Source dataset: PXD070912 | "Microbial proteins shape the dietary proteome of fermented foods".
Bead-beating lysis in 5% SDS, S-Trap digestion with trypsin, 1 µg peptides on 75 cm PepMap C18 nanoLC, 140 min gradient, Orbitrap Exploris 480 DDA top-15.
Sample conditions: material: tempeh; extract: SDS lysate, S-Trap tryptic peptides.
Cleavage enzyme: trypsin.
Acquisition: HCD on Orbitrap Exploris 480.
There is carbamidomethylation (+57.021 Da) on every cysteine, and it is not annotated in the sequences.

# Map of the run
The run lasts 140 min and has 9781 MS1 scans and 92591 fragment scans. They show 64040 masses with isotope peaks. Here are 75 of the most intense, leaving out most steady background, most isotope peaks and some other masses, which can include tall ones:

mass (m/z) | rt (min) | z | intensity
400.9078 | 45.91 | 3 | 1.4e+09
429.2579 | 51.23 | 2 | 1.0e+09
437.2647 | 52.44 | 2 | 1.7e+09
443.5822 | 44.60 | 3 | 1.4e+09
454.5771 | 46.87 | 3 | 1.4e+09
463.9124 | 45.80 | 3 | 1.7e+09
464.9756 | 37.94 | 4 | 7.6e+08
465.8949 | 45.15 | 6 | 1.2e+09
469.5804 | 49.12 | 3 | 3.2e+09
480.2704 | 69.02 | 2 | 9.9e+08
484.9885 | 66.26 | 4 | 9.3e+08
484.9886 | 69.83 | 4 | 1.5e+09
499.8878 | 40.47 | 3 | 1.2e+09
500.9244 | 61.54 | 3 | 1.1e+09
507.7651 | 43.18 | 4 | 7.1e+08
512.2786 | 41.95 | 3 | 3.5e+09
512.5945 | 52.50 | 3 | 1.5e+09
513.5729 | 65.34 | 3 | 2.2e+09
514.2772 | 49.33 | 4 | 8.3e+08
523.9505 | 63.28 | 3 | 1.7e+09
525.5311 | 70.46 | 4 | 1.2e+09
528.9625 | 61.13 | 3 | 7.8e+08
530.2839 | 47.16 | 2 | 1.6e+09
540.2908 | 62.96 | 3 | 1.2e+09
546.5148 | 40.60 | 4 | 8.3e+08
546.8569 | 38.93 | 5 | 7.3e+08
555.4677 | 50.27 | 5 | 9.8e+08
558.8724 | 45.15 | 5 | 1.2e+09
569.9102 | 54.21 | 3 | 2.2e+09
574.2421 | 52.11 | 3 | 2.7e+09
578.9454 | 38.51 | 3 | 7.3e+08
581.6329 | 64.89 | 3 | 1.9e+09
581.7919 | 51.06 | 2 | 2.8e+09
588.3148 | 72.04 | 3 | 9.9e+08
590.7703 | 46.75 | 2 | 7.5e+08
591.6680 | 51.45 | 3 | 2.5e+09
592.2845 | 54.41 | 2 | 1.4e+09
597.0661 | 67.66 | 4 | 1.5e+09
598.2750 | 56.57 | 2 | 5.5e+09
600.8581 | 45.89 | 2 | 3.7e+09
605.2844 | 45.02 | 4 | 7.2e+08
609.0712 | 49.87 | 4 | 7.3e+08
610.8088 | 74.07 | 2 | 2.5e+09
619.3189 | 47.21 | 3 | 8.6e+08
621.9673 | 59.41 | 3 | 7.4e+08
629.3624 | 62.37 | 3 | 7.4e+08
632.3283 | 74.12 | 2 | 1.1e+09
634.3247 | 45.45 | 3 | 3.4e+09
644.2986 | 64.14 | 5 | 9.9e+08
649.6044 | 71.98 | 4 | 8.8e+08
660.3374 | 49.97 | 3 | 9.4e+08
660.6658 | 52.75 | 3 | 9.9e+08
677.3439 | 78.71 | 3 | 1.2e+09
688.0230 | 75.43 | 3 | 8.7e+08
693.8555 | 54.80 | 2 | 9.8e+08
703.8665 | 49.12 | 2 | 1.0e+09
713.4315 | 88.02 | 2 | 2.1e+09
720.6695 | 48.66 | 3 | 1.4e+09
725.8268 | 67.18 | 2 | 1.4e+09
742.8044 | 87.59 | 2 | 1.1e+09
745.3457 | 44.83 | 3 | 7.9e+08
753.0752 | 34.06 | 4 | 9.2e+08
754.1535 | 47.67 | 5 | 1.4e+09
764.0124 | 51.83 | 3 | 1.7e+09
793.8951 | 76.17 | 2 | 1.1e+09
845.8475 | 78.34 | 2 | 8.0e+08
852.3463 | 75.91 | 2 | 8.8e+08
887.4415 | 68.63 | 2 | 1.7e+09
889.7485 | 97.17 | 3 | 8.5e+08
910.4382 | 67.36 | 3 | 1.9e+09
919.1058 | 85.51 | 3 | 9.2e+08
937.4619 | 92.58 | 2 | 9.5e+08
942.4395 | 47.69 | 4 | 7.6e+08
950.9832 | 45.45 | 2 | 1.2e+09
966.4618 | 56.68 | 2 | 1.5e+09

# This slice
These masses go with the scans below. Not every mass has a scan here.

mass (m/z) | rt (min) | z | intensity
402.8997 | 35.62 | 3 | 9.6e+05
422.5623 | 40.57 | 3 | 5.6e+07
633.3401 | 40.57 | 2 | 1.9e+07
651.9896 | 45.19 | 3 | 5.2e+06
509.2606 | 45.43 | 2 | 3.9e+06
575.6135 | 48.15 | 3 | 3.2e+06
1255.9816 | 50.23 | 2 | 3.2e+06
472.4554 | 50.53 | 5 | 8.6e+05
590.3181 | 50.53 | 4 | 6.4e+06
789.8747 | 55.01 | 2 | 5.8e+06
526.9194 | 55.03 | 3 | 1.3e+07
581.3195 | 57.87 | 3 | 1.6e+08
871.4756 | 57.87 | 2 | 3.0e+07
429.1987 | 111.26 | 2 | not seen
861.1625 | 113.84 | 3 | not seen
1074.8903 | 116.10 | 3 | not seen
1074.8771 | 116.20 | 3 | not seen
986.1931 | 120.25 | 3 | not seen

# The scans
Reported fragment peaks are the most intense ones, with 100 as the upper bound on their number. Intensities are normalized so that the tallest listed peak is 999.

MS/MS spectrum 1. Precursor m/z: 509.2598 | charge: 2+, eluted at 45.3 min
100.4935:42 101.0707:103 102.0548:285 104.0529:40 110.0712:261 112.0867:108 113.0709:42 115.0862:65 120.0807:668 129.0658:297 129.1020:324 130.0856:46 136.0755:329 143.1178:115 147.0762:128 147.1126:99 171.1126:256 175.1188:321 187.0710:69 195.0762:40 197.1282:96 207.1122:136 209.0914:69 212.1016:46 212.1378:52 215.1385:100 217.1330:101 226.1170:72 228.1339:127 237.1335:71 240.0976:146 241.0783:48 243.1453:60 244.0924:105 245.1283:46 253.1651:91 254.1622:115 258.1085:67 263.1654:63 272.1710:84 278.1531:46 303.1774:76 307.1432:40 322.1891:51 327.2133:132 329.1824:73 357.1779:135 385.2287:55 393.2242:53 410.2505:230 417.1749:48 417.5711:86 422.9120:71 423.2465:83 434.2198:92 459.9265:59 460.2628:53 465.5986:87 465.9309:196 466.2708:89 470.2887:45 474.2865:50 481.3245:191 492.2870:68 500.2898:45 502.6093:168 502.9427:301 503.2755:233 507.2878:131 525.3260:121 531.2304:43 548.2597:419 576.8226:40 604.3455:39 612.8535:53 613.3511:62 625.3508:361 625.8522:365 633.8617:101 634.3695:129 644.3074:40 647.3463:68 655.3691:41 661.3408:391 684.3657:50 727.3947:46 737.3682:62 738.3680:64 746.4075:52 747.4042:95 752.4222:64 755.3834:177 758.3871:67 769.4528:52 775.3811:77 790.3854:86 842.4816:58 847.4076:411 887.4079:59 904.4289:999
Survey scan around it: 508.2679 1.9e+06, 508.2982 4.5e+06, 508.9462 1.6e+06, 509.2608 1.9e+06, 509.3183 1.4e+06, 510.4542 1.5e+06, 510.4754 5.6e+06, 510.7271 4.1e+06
Assigned peaks:
175.1188	y1 +R
303.1774	y2 +Q
434.2198	y3 +M
548.2597	y4 +N
661.3408	y5 +I
790.3854	y6 +E
847.4076	y7 +G
904.4289	y8 +G
171.1126	b2 +LG
228.1339	b3 +G
357.1779	b4 +E
531.2304	y4-17
887.4079	y8-17
143.1178	a2
329.1824	a4
244.0924	internal GGE
101.0707	imm Q
102.0548	imm E
104.0529	imm M
112.0867	imm R-17
Peptide call: LGGEINMQR (firm, 99%)

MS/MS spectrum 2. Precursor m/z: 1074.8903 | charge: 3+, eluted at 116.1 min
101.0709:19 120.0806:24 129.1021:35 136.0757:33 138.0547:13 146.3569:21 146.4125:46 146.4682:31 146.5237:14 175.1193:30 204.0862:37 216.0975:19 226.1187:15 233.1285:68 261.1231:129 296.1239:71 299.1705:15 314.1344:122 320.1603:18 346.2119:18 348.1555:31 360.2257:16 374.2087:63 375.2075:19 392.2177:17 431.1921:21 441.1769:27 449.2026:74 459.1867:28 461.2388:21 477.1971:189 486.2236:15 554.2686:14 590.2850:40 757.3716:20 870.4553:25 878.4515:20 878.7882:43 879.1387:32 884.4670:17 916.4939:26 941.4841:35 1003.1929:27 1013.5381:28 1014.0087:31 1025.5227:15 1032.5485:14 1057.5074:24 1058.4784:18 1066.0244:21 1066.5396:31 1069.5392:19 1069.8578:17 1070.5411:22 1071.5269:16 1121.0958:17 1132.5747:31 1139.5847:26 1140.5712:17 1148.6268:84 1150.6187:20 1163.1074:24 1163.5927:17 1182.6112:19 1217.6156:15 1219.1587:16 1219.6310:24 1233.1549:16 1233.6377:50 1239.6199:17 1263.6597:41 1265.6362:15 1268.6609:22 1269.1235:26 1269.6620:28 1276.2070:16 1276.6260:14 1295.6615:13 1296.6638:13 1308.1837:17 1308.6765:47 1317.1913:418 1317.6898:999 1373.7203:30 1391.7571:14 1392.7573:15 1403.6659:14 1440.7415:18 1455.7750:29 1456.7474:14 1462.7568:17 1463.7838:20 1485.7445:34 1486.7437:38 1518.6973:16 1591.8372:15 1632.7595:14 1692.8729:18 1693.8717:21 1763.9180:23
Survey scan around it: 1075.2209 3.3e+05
Assigned peaks:
175.1193	y1 +R
1148.6268	y10
1263.6597	y11 +D
1391.7571	y12 +K
1591.8372	y14 +EA
1692.8729	y15 +T
1763.9180	y16 +A
1182.6112	y22(2+)
1233.1549	y23(2+) +T
1268.6609	y24(2+) +A
1317.1913	y25(2+) +P
1373.7203	y26(2+) +L
314.1344	b3 +(ac)-SSP
477.1971	b4 +Y
590.2850	b5 +L
1308.1837	y25-18(2+)
1308.6765	y25-17(2+)
296.1239	b3-18
459.1867	b4-18
449.2026	a4
348.1555	internal SPY
374.2087	internal PYL
461.2388	internal SPYL
136.0757	imm Y
1317.6898	y25(2+)+i
1392.7573	y12+i
1693.8717	y15+i
Peptide call: (ac)-SSPYLPATTDSLALATEAKDPSEAISILYR (good, 90%)

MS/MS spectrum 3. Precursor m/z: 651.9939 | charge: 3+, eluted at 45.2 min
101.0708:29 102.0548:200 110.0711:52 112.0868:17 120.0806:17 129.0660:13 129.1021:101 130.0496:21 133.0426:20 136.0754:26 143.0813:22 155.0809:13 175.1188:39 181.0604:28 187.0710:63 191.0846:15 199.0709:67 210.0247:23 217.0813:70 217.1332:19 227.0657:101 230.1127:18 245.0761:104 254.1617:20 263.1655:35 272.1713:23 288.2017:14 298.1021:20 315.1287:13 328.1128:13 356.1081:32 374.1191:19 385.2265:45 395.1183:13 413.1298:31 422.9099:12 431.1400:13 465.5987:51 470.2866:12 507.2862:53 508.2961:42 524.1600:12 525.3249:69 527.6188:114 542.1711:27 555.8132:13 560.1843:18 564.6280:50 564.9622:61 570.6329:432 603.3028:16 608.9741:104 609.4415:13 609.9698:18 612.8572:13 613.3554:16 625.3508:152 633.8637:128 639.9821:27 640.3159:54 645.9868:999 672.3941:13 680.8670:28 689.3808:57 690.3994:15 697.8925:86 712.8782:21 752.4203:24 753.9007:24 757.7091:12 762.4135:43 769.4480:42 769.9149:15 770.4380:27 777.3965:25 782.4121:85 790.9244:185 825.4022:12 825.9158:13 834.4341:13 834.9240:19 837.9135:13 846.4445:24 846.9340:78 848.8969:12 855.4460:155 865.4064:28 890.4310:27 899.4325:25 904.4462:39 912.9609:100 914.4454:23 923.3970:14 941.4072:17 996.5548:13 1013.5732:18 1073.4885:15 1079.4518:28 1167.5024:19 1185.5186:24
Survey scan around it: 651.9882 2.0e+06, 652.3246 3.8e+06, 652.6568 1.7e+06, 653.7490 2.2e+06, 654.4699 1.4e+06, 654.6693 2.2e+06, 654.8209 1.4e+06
Assigned peaks:
175.1188	y1 +R
272.1713	y2 +P
525.3249	y4 +PR
263.1655	y4(2+)
672.3941	y5 +F
769.4480	y6 +P
385.2265	y6(2+)
1013.5732	y8 +PF
507.2862	y8(2+)
633.8637	y10(2+) +PR
697.8925	y11(2+) +Q
762.4135	y12(2+) +E
790.9244	y13(2+) +G
527.6188	y13(3+)
855.4460	y14(2+) +E
570.6329	y14(3+)
912.9609	y15(2+) +D
608.9741	y15(3+)
245.0761	b2 +ED
374.1191	b3 +E
431.1400	b4 +G
560.1843	b5 +E
1185.5186	b10
890.4310	b15(2+)
254.1617	y2-18
508.2961	y4-17
752.4203	y6-17
625.3508	y10-17(2+)
689.3808	y11-17(2+)
753.9007	y12-17(2+)
782.4121	y13-17(2+)
846.4445	y14-18(2+)
846.9340	y14-17(2+)
904.4462	y15-17(2+)
227.0657	b2-18
356.1081	b3-18
413.1298	b4-18
542.1711	b5-18
1167.5024	b10-18
102.0548	a1
217.0813	a2
645.9868	p-18(3+)
187.0710	internal EG
315.1287	internal GEQ
101.0708	imm Q
112.0868	imm R-17
120.0806	imm F
Peptide call: EDEGEQPRPFPFPRPR (firm, 99%)

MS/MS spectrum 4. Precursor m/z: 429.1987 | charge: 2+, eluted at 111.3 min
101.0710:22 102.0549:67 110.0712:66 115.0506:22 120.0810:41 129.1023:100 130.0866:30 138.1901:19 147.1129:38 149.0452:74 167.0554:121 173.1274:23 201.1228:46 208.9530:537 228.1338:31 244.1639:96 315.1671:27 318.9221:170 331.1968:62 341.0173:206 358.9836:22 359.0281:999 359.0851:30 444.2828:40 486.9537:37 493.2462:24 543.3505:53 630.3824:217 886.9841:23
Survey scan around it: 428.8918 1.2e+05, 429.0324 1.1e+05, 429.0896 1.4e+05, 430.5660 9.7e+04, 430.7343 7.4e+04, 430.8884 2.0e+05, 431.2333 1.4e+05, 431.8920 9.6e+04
Assigned peaks: -
Peptide call: no confident match

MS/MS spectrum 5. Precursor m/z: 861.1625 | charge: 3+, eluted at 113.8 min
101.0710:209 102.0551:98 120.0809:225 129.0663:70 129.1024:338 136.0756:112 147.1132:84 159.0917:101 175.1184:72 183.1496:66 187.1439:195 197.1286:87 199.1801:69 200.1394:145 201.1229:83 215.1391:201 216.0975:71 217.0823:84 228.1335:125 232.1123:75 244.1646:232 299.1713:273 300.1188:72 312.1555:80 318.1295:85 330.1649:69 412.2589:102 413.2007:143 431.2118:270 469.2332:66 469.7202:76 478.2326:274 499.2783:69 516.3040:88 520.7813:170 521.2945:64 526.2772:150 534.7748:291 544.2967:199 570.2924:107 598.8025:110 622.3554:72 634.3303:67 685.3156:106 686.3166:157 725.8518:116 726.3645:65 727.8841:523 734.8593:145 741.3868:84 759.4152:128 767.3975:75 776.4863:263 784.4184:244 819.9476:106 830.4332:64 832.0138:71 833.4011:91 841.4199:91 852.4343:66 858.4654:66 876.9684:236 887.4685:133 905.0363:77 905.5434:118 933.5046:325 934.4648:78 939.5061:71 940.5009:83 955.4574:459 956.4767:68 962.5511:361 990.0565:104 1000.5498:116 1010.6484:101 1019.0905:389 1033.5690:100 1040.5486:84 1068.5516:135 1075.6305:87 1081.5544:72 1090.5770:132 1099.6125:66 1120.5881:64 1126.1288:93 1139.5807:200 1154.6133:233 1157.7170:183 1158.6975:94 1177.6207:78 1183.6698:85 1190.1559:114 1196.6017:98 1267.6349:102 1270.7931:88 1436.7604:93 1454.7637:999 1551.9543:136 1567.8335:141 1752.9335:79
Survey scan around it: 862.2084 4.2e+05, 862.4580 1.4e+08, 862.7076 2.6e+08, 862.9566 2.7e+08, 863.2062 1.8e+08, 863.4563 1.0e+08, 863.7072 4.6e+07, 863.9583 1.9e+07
Assigned peaks:
147.1132	y1 +K
244.1646	y2 +P
1010.6484	y9
1157.7170	y10 +F
1270.7931	y11 +I
1551.9543	y14 +PLA
776.4863	y14(2+)
905.0363	y16(2+) +EQ
962.5511	y17(2+) +D
1019.0905	y18(2+) +I
1075.6305	y19(2+) +L
1183.6698	y21(2+) +DT
215.1391	b2 +IT
330.1649	b3 +D
431.2118	b4 +T
544.2967	b5 +L
129.1024	y1-18
832.0138	y15-17(2+)
197.1286	b2-18
312.1555	b3-18
413.2007	b4-18
990.0565	b18-18(2+)
187.1439	a2
516.3040	a5
299.1713	internal AIN
300.1188	internal TDT-18
318.1295	internal TDT
101.0710	imm Q
102.0551	imm E
120.0809	imm F
905.5434	y16(2+)+i
Peptide call: ITDTLIDEQPLAIFAINKVLQPK picked at isotope +1 (firm, 99%)

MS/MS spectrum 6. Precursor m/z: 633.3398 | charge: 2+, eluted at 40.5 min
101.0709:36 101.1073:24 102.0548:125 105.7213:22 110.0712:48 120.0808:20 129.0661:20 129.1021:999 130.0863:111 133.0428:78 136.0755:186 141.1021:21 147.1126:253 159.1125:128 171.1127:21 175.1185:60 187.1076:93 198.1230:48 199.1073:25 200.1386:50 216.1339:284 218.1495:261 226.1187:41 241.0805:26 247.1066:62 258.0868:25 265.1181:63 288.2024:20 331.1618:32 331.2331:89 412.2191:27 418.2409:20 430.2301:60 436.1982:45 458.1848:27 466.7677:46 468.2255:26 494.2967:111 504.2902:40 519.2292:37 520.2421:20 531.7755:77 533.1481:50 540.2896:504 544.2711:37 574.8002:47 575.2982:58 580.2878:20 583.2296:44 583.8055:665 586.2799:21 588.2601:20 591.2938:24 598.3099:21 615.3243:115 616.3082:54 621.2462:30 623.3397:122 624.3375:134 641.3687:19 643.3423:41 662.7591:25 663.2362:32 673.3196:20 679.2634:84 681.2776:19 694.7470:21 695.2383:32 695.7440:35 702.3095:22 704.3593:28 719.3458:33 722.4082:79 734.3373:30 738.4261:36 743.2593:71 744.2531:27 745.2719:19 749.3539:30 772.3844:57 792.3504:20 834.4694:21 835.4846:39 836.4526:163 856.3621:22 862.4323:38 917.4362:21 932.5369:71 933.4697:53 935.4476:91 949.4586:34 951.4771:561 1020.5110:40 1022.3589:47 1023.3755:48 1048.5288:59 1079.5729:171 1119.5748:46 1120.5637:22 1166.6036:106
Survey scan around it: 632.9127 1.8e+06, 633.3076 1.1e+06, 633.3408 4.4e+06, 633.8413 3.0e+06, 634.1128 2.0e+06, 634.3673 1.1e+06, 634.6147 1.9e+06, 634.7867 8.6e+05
Assigned peaks:
147.1126	y1 +K
218.1495	y2 +A
331.2331	y3 +L
494.2967	y4 +Y
623.3397	y5 +E
722.4082	y6 +V
836.4526	y7 +N
951.4771	y8 +D
1079.5729	y9 +K
540.2896	y9(2+)
1166.6036	y10 +S
583.8055	y10(2+)
187.1076	b2 +VS
430.2301	b4 +KD
544.2711	b5 +N
643.3423	b6 +V
772.3844	b7 +E
935.4476	b8 +Y
468.2255	b8(2+)
1048.5288	b9 +L
1119.5748	b10 +A
129.1021	y1-18
130.0863	y1-17
200.1386	y2-18
933.4697	y8-18
531.7755	y9-17(2+)
574.8002	y10-18(2+)
575.2982	y10-17(2+)
412.2191	b4-18
917.4362	b8-18
159.1125	a2
624.3375	p-18(2+)
198.1230	internal SK-18
216.1339	internal SK
331.1618	internal SKD
458.1848	internal DNVE
101.1073	imm K
102.0548	imm E
136.0755	imm Y
Peptide call: VSKDNVEYLAK (firm, 99%)

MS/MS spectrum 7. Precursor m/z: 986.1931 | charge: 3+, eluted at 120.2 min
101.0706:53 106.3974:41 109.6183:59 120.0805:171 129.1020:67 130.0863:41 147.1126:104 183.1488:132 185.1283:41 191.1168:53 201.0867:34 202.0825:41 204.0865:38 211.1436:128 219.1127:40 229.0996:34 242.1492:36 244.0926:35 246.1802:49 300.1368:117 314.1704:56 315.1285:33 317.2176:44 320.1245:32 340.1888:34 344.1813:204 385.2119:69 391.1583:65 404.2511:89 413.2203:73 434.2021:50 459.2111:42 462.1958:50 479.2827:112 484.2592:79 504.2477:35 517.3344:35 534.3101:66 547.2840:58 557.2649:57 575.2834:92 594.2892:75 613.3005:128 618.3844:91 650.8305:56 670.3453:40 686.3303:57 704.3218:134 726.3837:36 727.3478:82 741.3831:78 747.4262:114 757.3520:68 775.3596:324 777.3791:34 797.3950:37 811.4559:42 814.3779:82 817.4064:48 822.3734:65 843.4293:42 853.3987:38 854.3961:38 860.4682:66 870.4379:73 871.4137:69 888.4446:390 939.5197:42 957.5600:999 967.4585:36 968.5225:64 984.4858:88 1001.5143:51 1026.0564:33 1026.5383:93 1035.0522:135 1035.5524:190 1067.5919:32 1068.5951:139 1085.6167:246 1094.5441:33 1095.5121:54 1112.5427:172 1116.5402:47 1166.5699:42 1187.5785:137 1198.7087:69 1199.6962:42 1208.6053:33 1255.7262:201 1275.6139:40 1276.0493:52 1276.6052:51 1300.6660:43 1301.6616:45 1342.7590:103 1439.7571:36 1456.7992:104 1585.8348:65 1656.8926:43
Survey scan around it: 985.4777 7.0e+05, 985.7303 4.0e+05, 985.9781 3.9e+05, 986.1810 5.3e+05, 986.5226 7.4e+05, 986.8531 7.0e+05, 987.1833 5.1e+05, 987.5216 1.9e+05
Assigned peaks:
147.1126	y1 +K
246.1802	y2 +V
317.2176	y3 +A
404.2511	y4 +S
517.3344	y5 +L
618.3844	y6 +T
747.4262	y7 +E
957.5600	y9 +PI
479.2827	y9(2+)
1085.6167	y10 +Q
1198.7087	y11 +L
1255.7262	y12 +G
1342.7590	y13 +S
1456.7992	y14 +N
1585.8348	y15 +E
1656.8926	y16 +A
1035.0522	y20(2+)
219.1127	b2 +AF
391.1583	b4 +GD
462.1958	b5 +A
575.2834	b6 +L
704.3218	b7 +E
775.3596	b8 +A
888.4446	b9 +I
1116.5402	b11 +PM
1187.5785	b12 +A
1300.6660	b13 +L
129.1020	y1-18
130.0863	y1-17
1068.5951	y10-17
534.3101	y10-18(2+)
1439.7571	y14-17
1026.0564	y20-18(2+)
1026.5383	y20-17(2+)
557.2649	b6-18
757.3520	b8-18
870.4379	b9-18
191.1168	a2
434.2021	a5
547.2840	a6
183.1488	internal IP-28
185.1283	internal AL
201.0867	internal EA
202.0825	internal NS
211.1436	internal IP
229.0996	internal PM
242.1492	internal LQ
244.0926	internal EN
300.1368	internal PMA
314.1704	internal ALE
315.1285	internal AEN
320.1245	internal FGD
340.1888	internal PIE
344.1813	internal IET
413.2203	internal AIPM
484.2592	internal PMALA
613.3005	internal PMALAE
101.0706	imm Q
120.0805	imm F
1035.5524	y20(2+)+i
1301.6616	b13+i
Peptide call: AFGDALEAIPMALAENSGLQPIETLSAVK (good, 90%)

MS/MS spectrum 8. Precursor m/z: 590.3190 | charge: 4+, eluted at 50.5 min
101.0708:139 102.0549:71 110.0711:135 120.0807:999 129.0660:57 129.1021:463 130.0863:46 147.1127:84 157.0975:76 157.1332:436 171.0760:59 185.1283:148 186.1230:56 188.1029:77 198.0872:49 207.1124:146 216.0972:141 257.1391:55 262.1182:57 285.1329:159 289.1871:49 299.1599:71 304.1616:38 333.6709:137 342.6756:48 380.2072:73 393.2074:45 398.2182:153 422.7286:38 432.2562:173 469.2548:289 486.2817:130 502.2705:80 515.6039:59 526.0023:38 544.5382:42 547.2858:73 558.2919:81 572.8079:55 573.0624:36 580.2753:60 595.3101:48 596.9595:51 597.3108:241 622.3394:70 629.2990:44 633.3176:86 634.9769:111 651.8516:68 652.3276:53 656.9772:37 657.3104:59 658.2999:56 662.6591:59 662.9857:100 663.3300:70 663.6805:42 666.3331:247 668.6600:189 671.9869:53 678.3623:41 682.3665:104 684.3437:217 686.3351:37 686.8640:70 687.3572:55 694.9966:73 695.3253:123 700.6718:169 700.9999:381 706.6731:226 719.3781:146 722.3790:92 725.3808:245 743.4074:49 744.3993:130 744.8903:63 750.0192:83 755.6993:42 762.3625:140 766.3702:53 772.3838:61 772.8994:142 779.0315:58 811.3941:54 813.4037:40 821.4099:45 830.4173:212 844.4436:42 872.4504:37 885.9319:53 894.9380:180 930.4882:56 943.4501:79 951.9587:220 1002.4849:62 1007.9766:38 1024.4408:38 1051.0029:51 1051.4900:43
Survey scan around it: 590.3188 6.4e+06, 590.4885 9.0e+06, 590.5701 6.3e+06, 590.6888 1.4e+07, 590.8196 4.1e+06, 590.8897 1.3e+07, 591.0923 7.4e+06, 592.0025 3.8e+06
Assigned peaks:
147.1127	y1 +K
289.1871	y3 +AA
633.3176	y7
762.3625	y8 +E
502.2705	y10(2+) +LK
595.3101	y12(2+) +GE
651.8516	y13(2+) +L
744.3993	y15(2+) +GK
930.4882	y19(2+)
682.3665	y21(3+) +GK
725.3808	y22(3+) +E
185.1283	b2 +AI
772.3838	b8
678.3623	b14(2+)
129.1021	y1-18
130.0863	y1-17
872.4504	y9-18
157.1332	a2
102.0549	imm E
Peptide call: AIEGKDSAVGKLGELKESAADAAK (firm, 99%)
Probable second peptide in the scan: HFLAQSFNTNEDTAEKLRSPDDERK, charge 5, m/z 590.49; its peaks: b2 285.1329, b3 398.2182, y3 432.2562, b4 469.2548, y4 547.2858, b5 597.3108, b6 684.3437

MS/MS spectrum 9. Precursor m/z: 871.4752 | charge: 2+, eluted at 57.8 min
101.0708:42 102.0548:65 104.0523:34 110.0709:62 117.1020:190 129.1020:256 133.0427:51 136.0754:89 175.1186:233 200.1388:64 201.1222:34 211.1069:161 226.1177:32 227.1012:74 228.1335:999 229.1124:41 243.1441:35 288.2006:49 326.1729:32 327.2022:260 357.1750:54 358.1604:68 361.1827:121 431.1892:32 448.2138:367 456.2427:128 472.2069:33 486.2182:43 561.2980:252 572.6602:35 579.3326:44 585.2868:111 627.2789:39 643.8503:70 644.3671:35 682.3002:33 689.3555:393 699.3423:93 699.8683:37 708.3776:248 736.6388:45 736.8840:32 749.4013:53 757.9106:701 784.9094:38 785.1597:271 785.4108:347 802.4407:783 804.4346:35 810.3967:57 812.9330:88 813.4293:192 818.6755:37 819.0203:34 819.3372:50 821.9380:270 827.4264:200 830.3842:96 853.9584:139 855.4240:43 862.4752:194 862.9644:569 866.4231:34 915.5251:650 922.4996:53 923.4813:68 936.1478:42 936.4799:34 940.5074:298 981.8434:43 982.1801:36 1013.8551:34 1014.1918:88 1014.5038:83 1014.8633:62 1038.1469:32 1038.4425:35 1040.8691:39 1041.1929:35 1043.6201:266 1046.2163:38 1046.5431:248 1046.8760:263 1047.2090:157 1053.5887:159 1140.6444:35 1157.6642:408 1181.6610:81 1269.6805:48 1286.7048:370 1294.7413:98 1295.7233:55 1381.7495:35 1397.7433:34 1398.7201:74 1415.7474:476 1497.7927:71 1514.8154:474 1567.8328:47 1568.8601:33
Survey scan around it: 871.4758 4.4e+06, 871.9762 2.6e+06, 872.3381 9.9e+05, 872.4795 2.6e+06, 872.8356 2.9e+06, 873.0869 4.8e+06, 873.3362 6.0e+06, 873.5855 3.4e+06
Assigned peaks:
175.1186	y1 +R
361.1827	y3 +GE
448.2138	y4 +S
561.2980	y5 +I
689.3555	y6 +Q
802.4407	y7 +L
915.5251	y8 +I
1043.6201	y9 +K
1157.6642	y10 +N
579.3326	y10(2+)
1286.7048	y11 +E
643.8503	y11(2+)
1415.7474	y12 +E
708.3776	y12(2+)
1514.8154	y13 +V
757.9106	y13(2+)
821.9380	y14(2+) +Q
228.1335	b2 +VQ
327.2022	b3 +V
456.2427	b4 +E
585.2868	b5 +E
827.4264	b7 +NK
940.5074	b8 +I
1053.5887	b9 +L
1181.6610	b10 +Q
1294.7413	b11 +I
1567.8328	b14 +SGE
431.1892	y4-17
785.4108	y7-17
1140.6444	y10-17
1269.6805	y11-17
1397.7433	y12-18
1398.7201	y12-17
699.8683	y12-17(2+)
1497.7927	y13-17
749.4013	y13-17(2+)
812.9330	y14-18(2+)
813.4293	y14-17(2+)
211.1069	b2-17
682.3002	b6-17
810.3967	b7-17
922.4996	b8-18
923.4813	b8-17
200.1388	a2
862.4752	p-18(2+)
862.9644	p-17(2+)
201.1222	internal IS
243.1441	internal NK
357.1750	internal QVE
358.1604	internal VEE
486.2182	internal QVEE
101.0708	imm Q
102.0548	imm E
Peptide call: VQVEENKILQISGER (firm, 99%)

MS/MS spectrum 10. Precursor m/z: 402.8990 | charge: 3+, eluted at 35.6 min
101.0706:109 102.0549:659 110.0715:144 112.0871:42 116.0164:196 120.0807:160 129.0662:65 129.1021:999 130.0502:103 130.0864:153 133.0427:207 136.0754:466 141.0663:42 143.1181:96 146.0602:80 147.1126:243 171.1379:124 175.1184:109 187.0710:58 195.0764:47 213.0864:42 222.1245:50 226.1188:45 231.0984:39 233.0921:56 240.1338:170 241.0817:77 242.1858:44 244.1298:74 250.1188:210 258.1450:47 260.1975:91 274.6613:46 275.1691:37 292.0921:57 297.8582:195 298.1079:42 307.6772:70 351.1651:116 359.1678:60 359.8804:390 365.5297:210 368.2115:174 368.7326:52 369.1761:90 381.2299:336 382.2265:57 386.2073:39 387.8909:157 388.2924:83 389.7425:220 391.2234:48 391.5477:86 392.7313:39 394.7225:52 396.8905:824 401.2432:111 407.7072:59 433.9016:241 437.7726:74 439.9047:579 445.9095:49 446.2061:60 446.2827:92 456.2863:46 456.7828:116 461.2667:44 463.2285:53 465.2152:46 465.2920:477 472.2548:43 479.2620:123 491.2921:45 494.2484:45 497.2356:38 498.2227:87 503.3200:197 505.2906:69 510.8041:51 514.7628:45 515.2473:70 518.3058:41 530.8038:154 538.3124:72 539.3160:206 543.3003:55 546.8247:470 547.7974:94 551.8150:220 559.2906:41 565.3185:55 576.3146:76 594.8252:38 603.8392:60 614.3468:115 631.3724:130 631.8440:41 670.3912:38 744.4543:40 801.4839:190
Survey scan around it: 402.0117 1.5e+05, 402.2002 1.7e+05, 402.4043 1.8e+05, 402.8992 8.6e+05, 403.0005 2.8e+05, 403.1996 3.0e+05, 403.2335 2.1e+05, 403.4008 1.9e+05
Assigned peaks:
147.1126	y1 +K
260.1975	y2 +I
388.2924	y3 +K
503.3200	y4 +D
631.3724	y5 +Q
744.4543	y6 +L
801.4839	y7 +G
401.2432	y7(2+)
465.2920	y8(2+) +K
546.8247	y9(2+) +Y
463.2285	b4
576.3146	b5 +L
129.1021	y1-18
130.0864	y1-17
242.1858	y2-18
614.3468	y5-17
307.6772	y5-17(2+)
392.7313	y7-17(2+)
456.2863	y8-18(2+)
456.7828	y8-17(2+)
538.3124	y9-17(2+)
446.2061	b4-17
559.2906	b5-17
250.1188	a2
396.8905	p-18(3+)
101.0706	imm Q
136.0754	imm Y
Peptide call: NYKGLQDKIK (firm, 99%)

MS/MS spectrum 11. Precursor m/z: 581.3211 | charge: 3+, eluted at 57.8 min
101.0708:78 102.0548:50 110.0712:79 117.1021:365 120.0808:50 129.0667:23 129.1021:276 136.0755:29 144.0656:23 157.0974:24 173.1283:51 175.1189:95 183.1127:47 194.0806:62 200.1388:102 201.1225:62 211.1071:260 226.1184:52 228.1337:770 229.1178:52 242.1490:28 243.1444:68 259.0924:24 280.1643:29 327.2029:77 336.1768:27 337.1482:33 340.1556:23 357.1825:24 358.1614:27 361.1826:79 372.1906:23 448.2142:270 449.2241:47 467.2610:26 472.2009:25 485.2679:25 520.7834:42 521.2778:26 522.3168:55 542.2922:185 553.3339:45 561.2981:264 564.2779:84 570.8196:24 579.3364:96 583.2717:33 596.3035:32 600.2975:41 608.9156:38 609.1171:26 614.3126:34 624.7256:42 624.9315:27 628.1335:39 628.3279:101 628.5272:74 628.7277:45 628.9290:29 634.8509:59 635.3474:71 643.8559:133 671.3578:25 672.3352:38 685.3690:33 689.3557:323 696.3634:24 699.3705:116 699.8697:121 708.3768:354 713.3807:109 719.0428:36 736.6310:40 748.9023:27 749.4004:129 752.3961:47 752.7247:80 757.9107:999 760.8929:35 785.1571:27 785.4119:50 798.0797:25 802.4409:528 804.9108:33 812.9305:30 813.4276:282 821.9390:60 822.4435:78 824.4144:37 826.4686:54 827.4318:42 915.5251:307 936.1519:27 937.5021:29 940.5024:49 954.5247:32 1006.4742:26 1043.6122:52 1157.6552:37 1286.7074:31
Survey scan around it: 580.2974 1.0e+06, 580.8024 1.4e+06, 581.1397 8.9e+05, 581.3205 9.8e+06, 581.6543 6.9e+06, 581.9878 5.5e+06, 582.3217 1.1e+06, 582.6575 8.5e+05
Same neutral mass as scan 9, in a different charge state and at about the same time. Shared peaks include that scan's y9, y10, y10(2+), y11, y11(2+), y12(2+), y13(2+) and y14(2+).
Assigned peaks:
175.1189	y1 +R
361.1826	y3 +GE
448.2142	y4 +S
561.2981	y5 +I
689.3557	y6 +Q
802.4409	y7 +L
915.5251	y8 +I
1043.6122	y9 +K
522.3168	y9(2+)
1157.6552	y10 +N
579.3364	y10(2+)
1286.7074	y11 +E
643.8559	y11(2+)
708.3768	y12(2+) +E
757.9107	y13(2+) +V
821.9390	y14(2+) +Q
228.1337	b2 +VQ
327.2029	b3 +V
827.4318	b7
940.5024	b8 +I
672.3352	y6-17
336.1768	y6-18(2+)
785.4119	y7-17
570.8196	y10-17(2+)
634.8509	y11-18(2+)
635.3474	y11-17(2+)
699.3705	y12-18(2+)
699.8697	y12-17(2+)
748.9023	y13-18(2+)
749.4004	y13-17(2+)
812.9305	y14-18(2+)
813.4276	y14-17(2+)
211.1071	b2-17
200.1388	a2
173.1283	internal IS-28
183.1127	internal IS-18
201.1225	internal IS
229.1178	internal VE
242.1490	internal LQ
243.1444	internal NK
259.0924	internal EE
358.1614	internal VEE
472.2009	internal VEEN
485.2679	internal ENKI
101.0708	imm Q
102.0548	imm E
822.4435	y14(2+)+i
Peptide call: VQVEENKILQISGER (firm, 99%)

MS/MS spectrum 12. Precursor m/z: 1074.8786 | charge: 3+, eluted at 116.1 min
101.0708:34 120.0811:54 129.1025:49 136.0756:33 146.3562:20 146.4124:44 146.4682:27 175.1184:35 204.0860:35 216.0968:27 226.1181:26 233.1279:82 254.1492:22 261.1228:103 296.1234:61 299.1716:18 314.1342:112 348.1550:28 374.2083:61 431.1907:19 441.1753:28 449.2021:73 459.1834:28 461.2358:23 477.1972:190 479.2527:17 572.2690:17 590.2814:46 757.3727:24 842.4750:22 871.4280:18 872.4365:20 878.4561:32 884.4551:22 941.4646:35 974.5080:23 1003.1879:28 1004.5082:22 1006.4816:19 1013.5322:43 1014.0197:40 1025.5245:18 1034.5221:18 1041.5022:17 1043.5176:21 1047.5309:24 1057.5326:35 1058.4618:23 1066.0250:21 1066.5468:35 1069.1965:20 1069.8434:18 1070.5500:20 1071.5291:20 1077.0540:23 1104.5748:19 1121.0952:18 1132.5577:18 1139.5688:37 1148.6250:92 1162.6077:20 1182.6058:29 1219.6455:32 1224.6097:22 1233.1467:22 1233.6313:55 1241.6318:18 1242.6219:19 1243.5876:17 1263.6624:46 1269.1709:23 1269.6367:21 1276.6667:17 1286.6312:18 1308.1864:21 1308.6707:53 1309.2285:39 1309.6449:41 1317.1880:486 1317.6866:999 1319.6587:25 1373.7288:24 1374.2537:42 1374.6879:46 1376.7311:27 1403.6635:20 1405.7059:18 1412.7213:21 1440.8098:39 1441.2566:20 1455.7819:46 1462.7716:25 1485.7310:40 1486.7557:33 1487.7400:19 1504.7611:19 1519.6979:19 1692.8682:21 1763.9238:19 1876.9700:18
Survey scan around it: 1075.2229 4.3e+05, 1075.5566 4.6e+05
Same precursor as scan 2 and at about the same time. Shared peaks include that scan's y10, y11, y15, y16, y22(2+), y23(2+), y25(2+) and y26(2+).
Assigned peaks:
175.1184	y1 +R
1148.6250	y10
1263.6624	y11 +D
1462.7716	y13 +AK
1692.8682	y15 +TE
1763.9238	y16 +A
1876.9700	y17 +L
974.5080	y18(2+) +A
1182.6058	y22(2+)
1233.1467	y23(2+) +T
1317.1880	y25(2+) +PA
1373.7288	y26(2+) +L
314.1342	b3 +(ac)-SSP
477.1972	b4 +Y
590.2814	b5 +L
1286.6312	b25(2+)
1224.6097	y23-17(2+)
1308.1864	y25-18(2+)
1308.6707	y25-17(2+)
296.1234	b3-18
459.1834	b4-18
572.2690	b5-18
449.2021	a4
1069.1965	p-17(3+)
348.1550	internal SPY
374.2083	internal PYL
461.2358	internal SPYL
136.0756	imm Y
1317.6866	y25(2+)+i
Peptide call: (ac)-SSPYLPATTDSLALATEAKDPSEAISILYR (good, 90%)

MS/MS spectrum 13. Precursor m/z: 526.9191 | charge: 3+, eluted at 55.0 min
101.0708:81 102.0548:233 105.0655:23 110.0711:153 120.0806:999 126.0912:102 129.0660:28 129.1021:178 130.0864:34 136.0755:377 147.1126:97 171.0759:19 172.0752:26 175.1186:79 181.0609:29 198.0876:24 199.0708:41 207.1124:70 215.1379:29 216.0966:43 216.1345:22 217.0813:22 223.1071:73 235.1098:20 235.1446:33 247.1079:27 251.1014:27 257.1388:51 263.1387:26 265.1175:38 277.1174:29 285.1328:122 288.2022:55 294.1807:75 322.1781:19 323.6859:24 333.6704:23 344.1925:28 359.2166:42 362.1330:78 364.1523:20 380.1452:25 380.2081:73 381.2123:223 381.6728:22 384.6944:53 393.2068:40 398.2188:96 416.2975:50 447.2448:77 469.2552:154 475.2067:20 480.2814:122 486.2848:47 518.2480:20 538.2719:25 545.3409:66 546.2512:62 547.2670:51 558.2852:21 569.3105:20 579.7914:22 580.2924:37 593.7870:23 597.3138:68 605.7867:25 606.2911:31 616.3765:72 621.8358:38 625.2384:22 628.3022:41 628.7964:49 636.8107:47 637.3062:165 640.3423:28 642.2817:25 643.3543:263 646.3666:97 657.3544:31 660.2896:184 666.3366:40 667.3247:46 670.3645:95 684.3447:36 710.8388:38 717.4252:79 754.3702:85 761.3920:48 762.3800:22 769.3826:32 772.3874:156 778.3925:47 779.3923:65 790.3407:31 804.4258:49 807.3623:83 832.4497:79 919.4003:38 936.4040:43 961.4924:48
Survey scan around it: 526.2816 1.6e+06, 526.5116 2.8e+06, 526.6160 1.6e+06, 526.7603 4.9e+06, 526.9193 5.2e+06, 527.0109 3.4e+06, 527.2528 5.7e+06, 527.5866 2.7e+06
Assigned peaks:
147.1126	y1 +K
294.1807	y2 +F
381.2123	y3 +S
480.2814	y4 +V
322.1781	y5(2+) +Y
772.3874	y6 +E
216.1345	b2 +KS
344.1925	b3 +Q
546.2512	b5 +SD
660.2896	b6 +N
807.3623	b7 +F
936.4040	b8 +E
129.1021	y1-18
130.0864	y1-17
754.3702	y6-18
207.1124	b4-18(2+)
265.1175	b5-17(2+)
642.2817	b6-18
790.3407	b7-17
198.0876	internal SQ-18
216.0966	internal SQ
235.1098	internal SF
235.1446	internal YV-28
263.1387	internal YV
277.1174	internal FE
101.0708	imm Q
102.0548	imm E
120.0806	imm F
136.0755	imm Y
Peptide call: KSQSDNFEYVSFK (firm, 99%)

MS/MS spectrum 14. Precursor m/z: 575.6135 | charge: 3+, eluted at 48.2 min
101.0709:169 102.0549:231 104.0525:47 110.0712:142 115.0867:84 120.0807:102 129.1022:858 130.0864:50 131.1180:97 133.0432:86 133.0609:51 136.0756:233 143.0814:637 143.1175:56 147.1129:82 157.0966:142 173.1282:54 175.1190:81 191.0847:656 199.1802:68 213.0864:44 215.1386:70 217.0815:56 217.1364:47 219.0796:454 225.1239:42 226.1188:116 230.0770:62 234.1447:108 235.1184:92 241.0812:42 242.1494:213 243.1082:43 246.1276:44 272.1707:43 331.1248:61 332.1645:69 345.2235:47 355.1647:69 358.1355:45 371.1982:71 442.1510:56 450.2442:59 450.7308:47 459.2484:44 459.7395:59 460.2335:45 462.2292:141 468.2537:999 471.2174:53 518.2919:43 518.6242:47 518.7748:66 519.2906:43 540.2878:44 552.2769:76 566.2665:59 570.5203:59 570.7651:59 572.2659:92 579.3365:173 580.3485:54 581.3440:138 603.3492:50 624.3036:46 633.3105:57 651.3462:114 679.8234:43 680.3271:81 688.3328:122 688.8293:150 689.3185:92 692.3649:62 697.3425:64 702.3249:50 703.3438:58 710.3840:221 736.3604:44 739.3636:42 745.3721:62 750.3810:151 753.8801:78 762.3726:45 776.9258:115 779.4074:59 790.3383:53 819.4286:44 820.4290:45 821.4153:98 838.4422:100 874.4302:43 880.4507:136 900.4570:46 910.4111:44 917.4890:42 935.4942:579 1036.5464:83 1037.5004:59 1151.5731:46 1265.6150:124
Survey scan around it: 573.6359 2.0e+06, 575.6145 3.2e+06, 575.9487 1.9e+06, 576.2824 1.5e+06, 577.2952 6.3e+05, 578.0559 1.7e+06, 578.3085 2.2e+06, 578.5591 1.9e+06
Assigned peaks:
147.1129	y1 +K
234.1447	y2 +S
468.2537	y4 +PH
581.3440	y5 +L
710.3840	y6 +E
838.4422	y7 +Q
935.4942	y8 +P
1036.5464	y9 +T
518.7748	y9(2+)
1151.5731	y10 +D
1265.6150	y11 +N
633.3105	y11(2+)
697.3425	y12(2+) +Q
753.8801	y13(2+) +L
219.0796	b2 +SM
332.1645	b3 +L
790.3383	b7
129.1022	y1-18
130.0864	y1-17
450.2442	y4-18
226.1188	y4-17(2+)
692.3649	y6-18
820.4290	y7-18
821.4153	y7-17
917.4890	y8-18
459.2484	y8-18(2+)
459.7395	y8-17(2+)
624.3036	y11-18(2+)
688.3328	y12-18(2+)
688.8293	y12-17(2+)
745.3721	y13-17(2+)
191.0847	a2
217.0815	internal DT
230.0770	internal ND
235.1184	internal PH
242.1494	internal LQ
243.1082	internal QN
331.1248	internal NDT
358.1355	internal QND
471.2174	internal LQND
101.0709	imm Q
102.0549	imm E
104.0525	imm M
110.0712	imm H
Peptide call: SMLQNDTPQELPHSK (firm, 99%)

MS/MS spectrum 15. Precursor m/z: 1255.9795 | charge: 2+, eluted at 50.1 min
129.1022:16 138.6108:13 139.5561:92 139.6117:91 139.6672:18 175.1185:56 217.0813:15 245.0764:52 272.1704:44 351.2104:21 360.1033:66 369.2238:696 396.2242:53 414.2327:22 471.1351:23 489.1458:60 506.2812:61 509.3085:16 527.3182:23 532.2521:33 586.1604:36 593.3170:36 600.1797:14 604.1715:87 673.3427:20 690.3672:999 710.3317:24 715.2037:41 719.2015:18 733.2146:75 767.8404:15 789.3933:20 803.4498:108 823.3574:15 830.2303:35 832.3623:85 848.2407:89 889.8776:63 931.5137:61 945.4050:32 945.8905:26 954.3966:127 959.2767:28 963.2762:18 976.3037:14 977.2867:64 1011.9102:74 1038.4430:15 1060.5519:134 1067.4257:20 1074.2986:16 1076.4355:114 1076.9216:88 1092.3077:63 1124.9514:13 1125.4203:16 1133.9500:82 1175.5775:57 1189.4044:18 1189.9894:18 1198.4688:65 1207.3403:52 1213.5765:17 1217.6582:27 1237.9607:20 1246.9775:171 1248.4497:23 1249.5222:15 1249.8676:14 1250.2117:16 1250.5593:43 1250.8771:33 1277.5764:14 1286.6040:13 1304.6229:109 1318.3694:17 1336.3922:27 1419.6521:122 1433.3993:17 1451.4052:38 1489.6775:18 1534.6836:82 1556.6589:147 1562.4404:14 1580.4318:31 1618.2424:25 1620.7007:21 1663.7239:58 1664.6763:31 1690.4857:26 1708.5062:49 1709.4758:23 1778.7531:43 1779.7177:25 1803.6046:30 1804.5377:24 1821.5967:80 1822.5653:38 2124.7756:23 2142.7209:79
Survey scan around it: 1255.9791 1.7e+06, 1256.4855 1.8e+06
Assigned peaks:
175.1185	y1 +R
272.1704	y2 +P
369.2238	y3 +P
506.2812	y4 +H
593.3170	y5 +S
690.3672	y6 +P
803.4498	y7 +I
931.5137	y8 +Q
1060.5519	y9 +E
1175.5775	y10 +D
1304.6229	y11 +E
1419.6521	y12 +D
710.3317	y12(2+)
1534.6836	y13 +D
767.8404	y13(2+)
1663.7239	y14 +E
832.3623	y14(2+)
1778.7531	y15 +D
889.8776	y15(2+)
954.3966	y16(2+) +E
1011.9102	y17(2+) +D
1076.4355	y18(2+) +E
1133.9500	y19(2+) +D
1198.4688	y20(2+) +E
245.0764	b2 +DE
360.1033	b3 +D
489.1458	b4 +E
604.1715	b5 +D
733.2146	b6 +E
848.2407	b7 +D
977.2867	b8 +E
1092.3077	b9 +D
1207.3403	b10 +D
1336.3922	b11 +E
1451.4052	b12 +D
1580.4318	b13 +E
1708.5062	b14 +Q
1821.5967	b15 +I
2142.7209	b18 +PSH
351.2104	y3-18
673.3427	y6-17
1286.6040	y11-18
823.3574	y14-18(2+)
945.4050	y16-18(2+)
945.8905	y16-17(2+)
1067.4257	y18-18(2+)
1124.9514	y19-18(2+)
1125.4203	y19-17(2+)
471.1351	b4-18
586.1604	b5-18
715.2037	b6-18
830.2303	b7-18
959.2767	b8-18
1074.2986	b9-18
1318.3694	b11-18
1433.3993	b12-18
1562.4404	b13-18
1690.4857	b14-18
1803.6046	b15-18
217.0813	a2
1246.9775	p-18(2+)
Peptide call: DEDEDEDEDDEDEQIPSHPPR (firm, 99%)

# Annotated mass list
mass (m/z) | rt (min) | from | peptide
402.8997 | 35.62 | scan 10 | NYKGLQDKIK
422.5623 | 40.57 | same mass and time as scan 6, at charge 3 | VSKDNVEYLAK
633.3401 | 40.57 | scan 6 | VSKDNVEYLAK
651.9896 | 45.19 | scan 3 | EDEGEQPRPFPFPRPR
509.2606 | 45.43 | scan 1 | LGGEINMQR
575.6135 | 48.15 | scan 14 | SMLQNDTPQELPHSK
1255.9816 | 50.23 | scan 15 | DEDEDEDEDDEDEQIPSHPPR
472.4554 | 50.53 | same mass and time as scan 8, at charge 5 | AIEGKDSAVGKLGELKESAADAAK
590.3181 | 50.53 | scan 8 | AIEGKDSAVGKLGELKESAADAAK
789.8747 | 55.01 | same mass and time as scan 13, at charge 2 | KSQSDNFEYVSFK
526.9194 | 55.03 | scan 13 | KSQSDNFEYVSFK
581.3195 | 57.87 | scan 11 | VQVEENKILQISGER
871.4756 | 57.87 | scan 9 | VQVEENKILQISGER
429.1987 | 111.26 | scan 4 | unknown
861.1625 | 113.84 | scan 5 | ITDTLIDEQPLAIFAINKVLQPK picked at isotope +1
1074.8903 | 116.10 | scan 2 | (ac)-SSPYLPATTDSLALATEAKDPSEAISILYR
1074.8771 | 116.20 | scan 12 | (ac)-SSPYLPATTDSLALATEAKDPSEAISILYR
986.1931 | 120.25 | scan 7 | AFGDALEAIPMALAENSGLQPIETLSAVK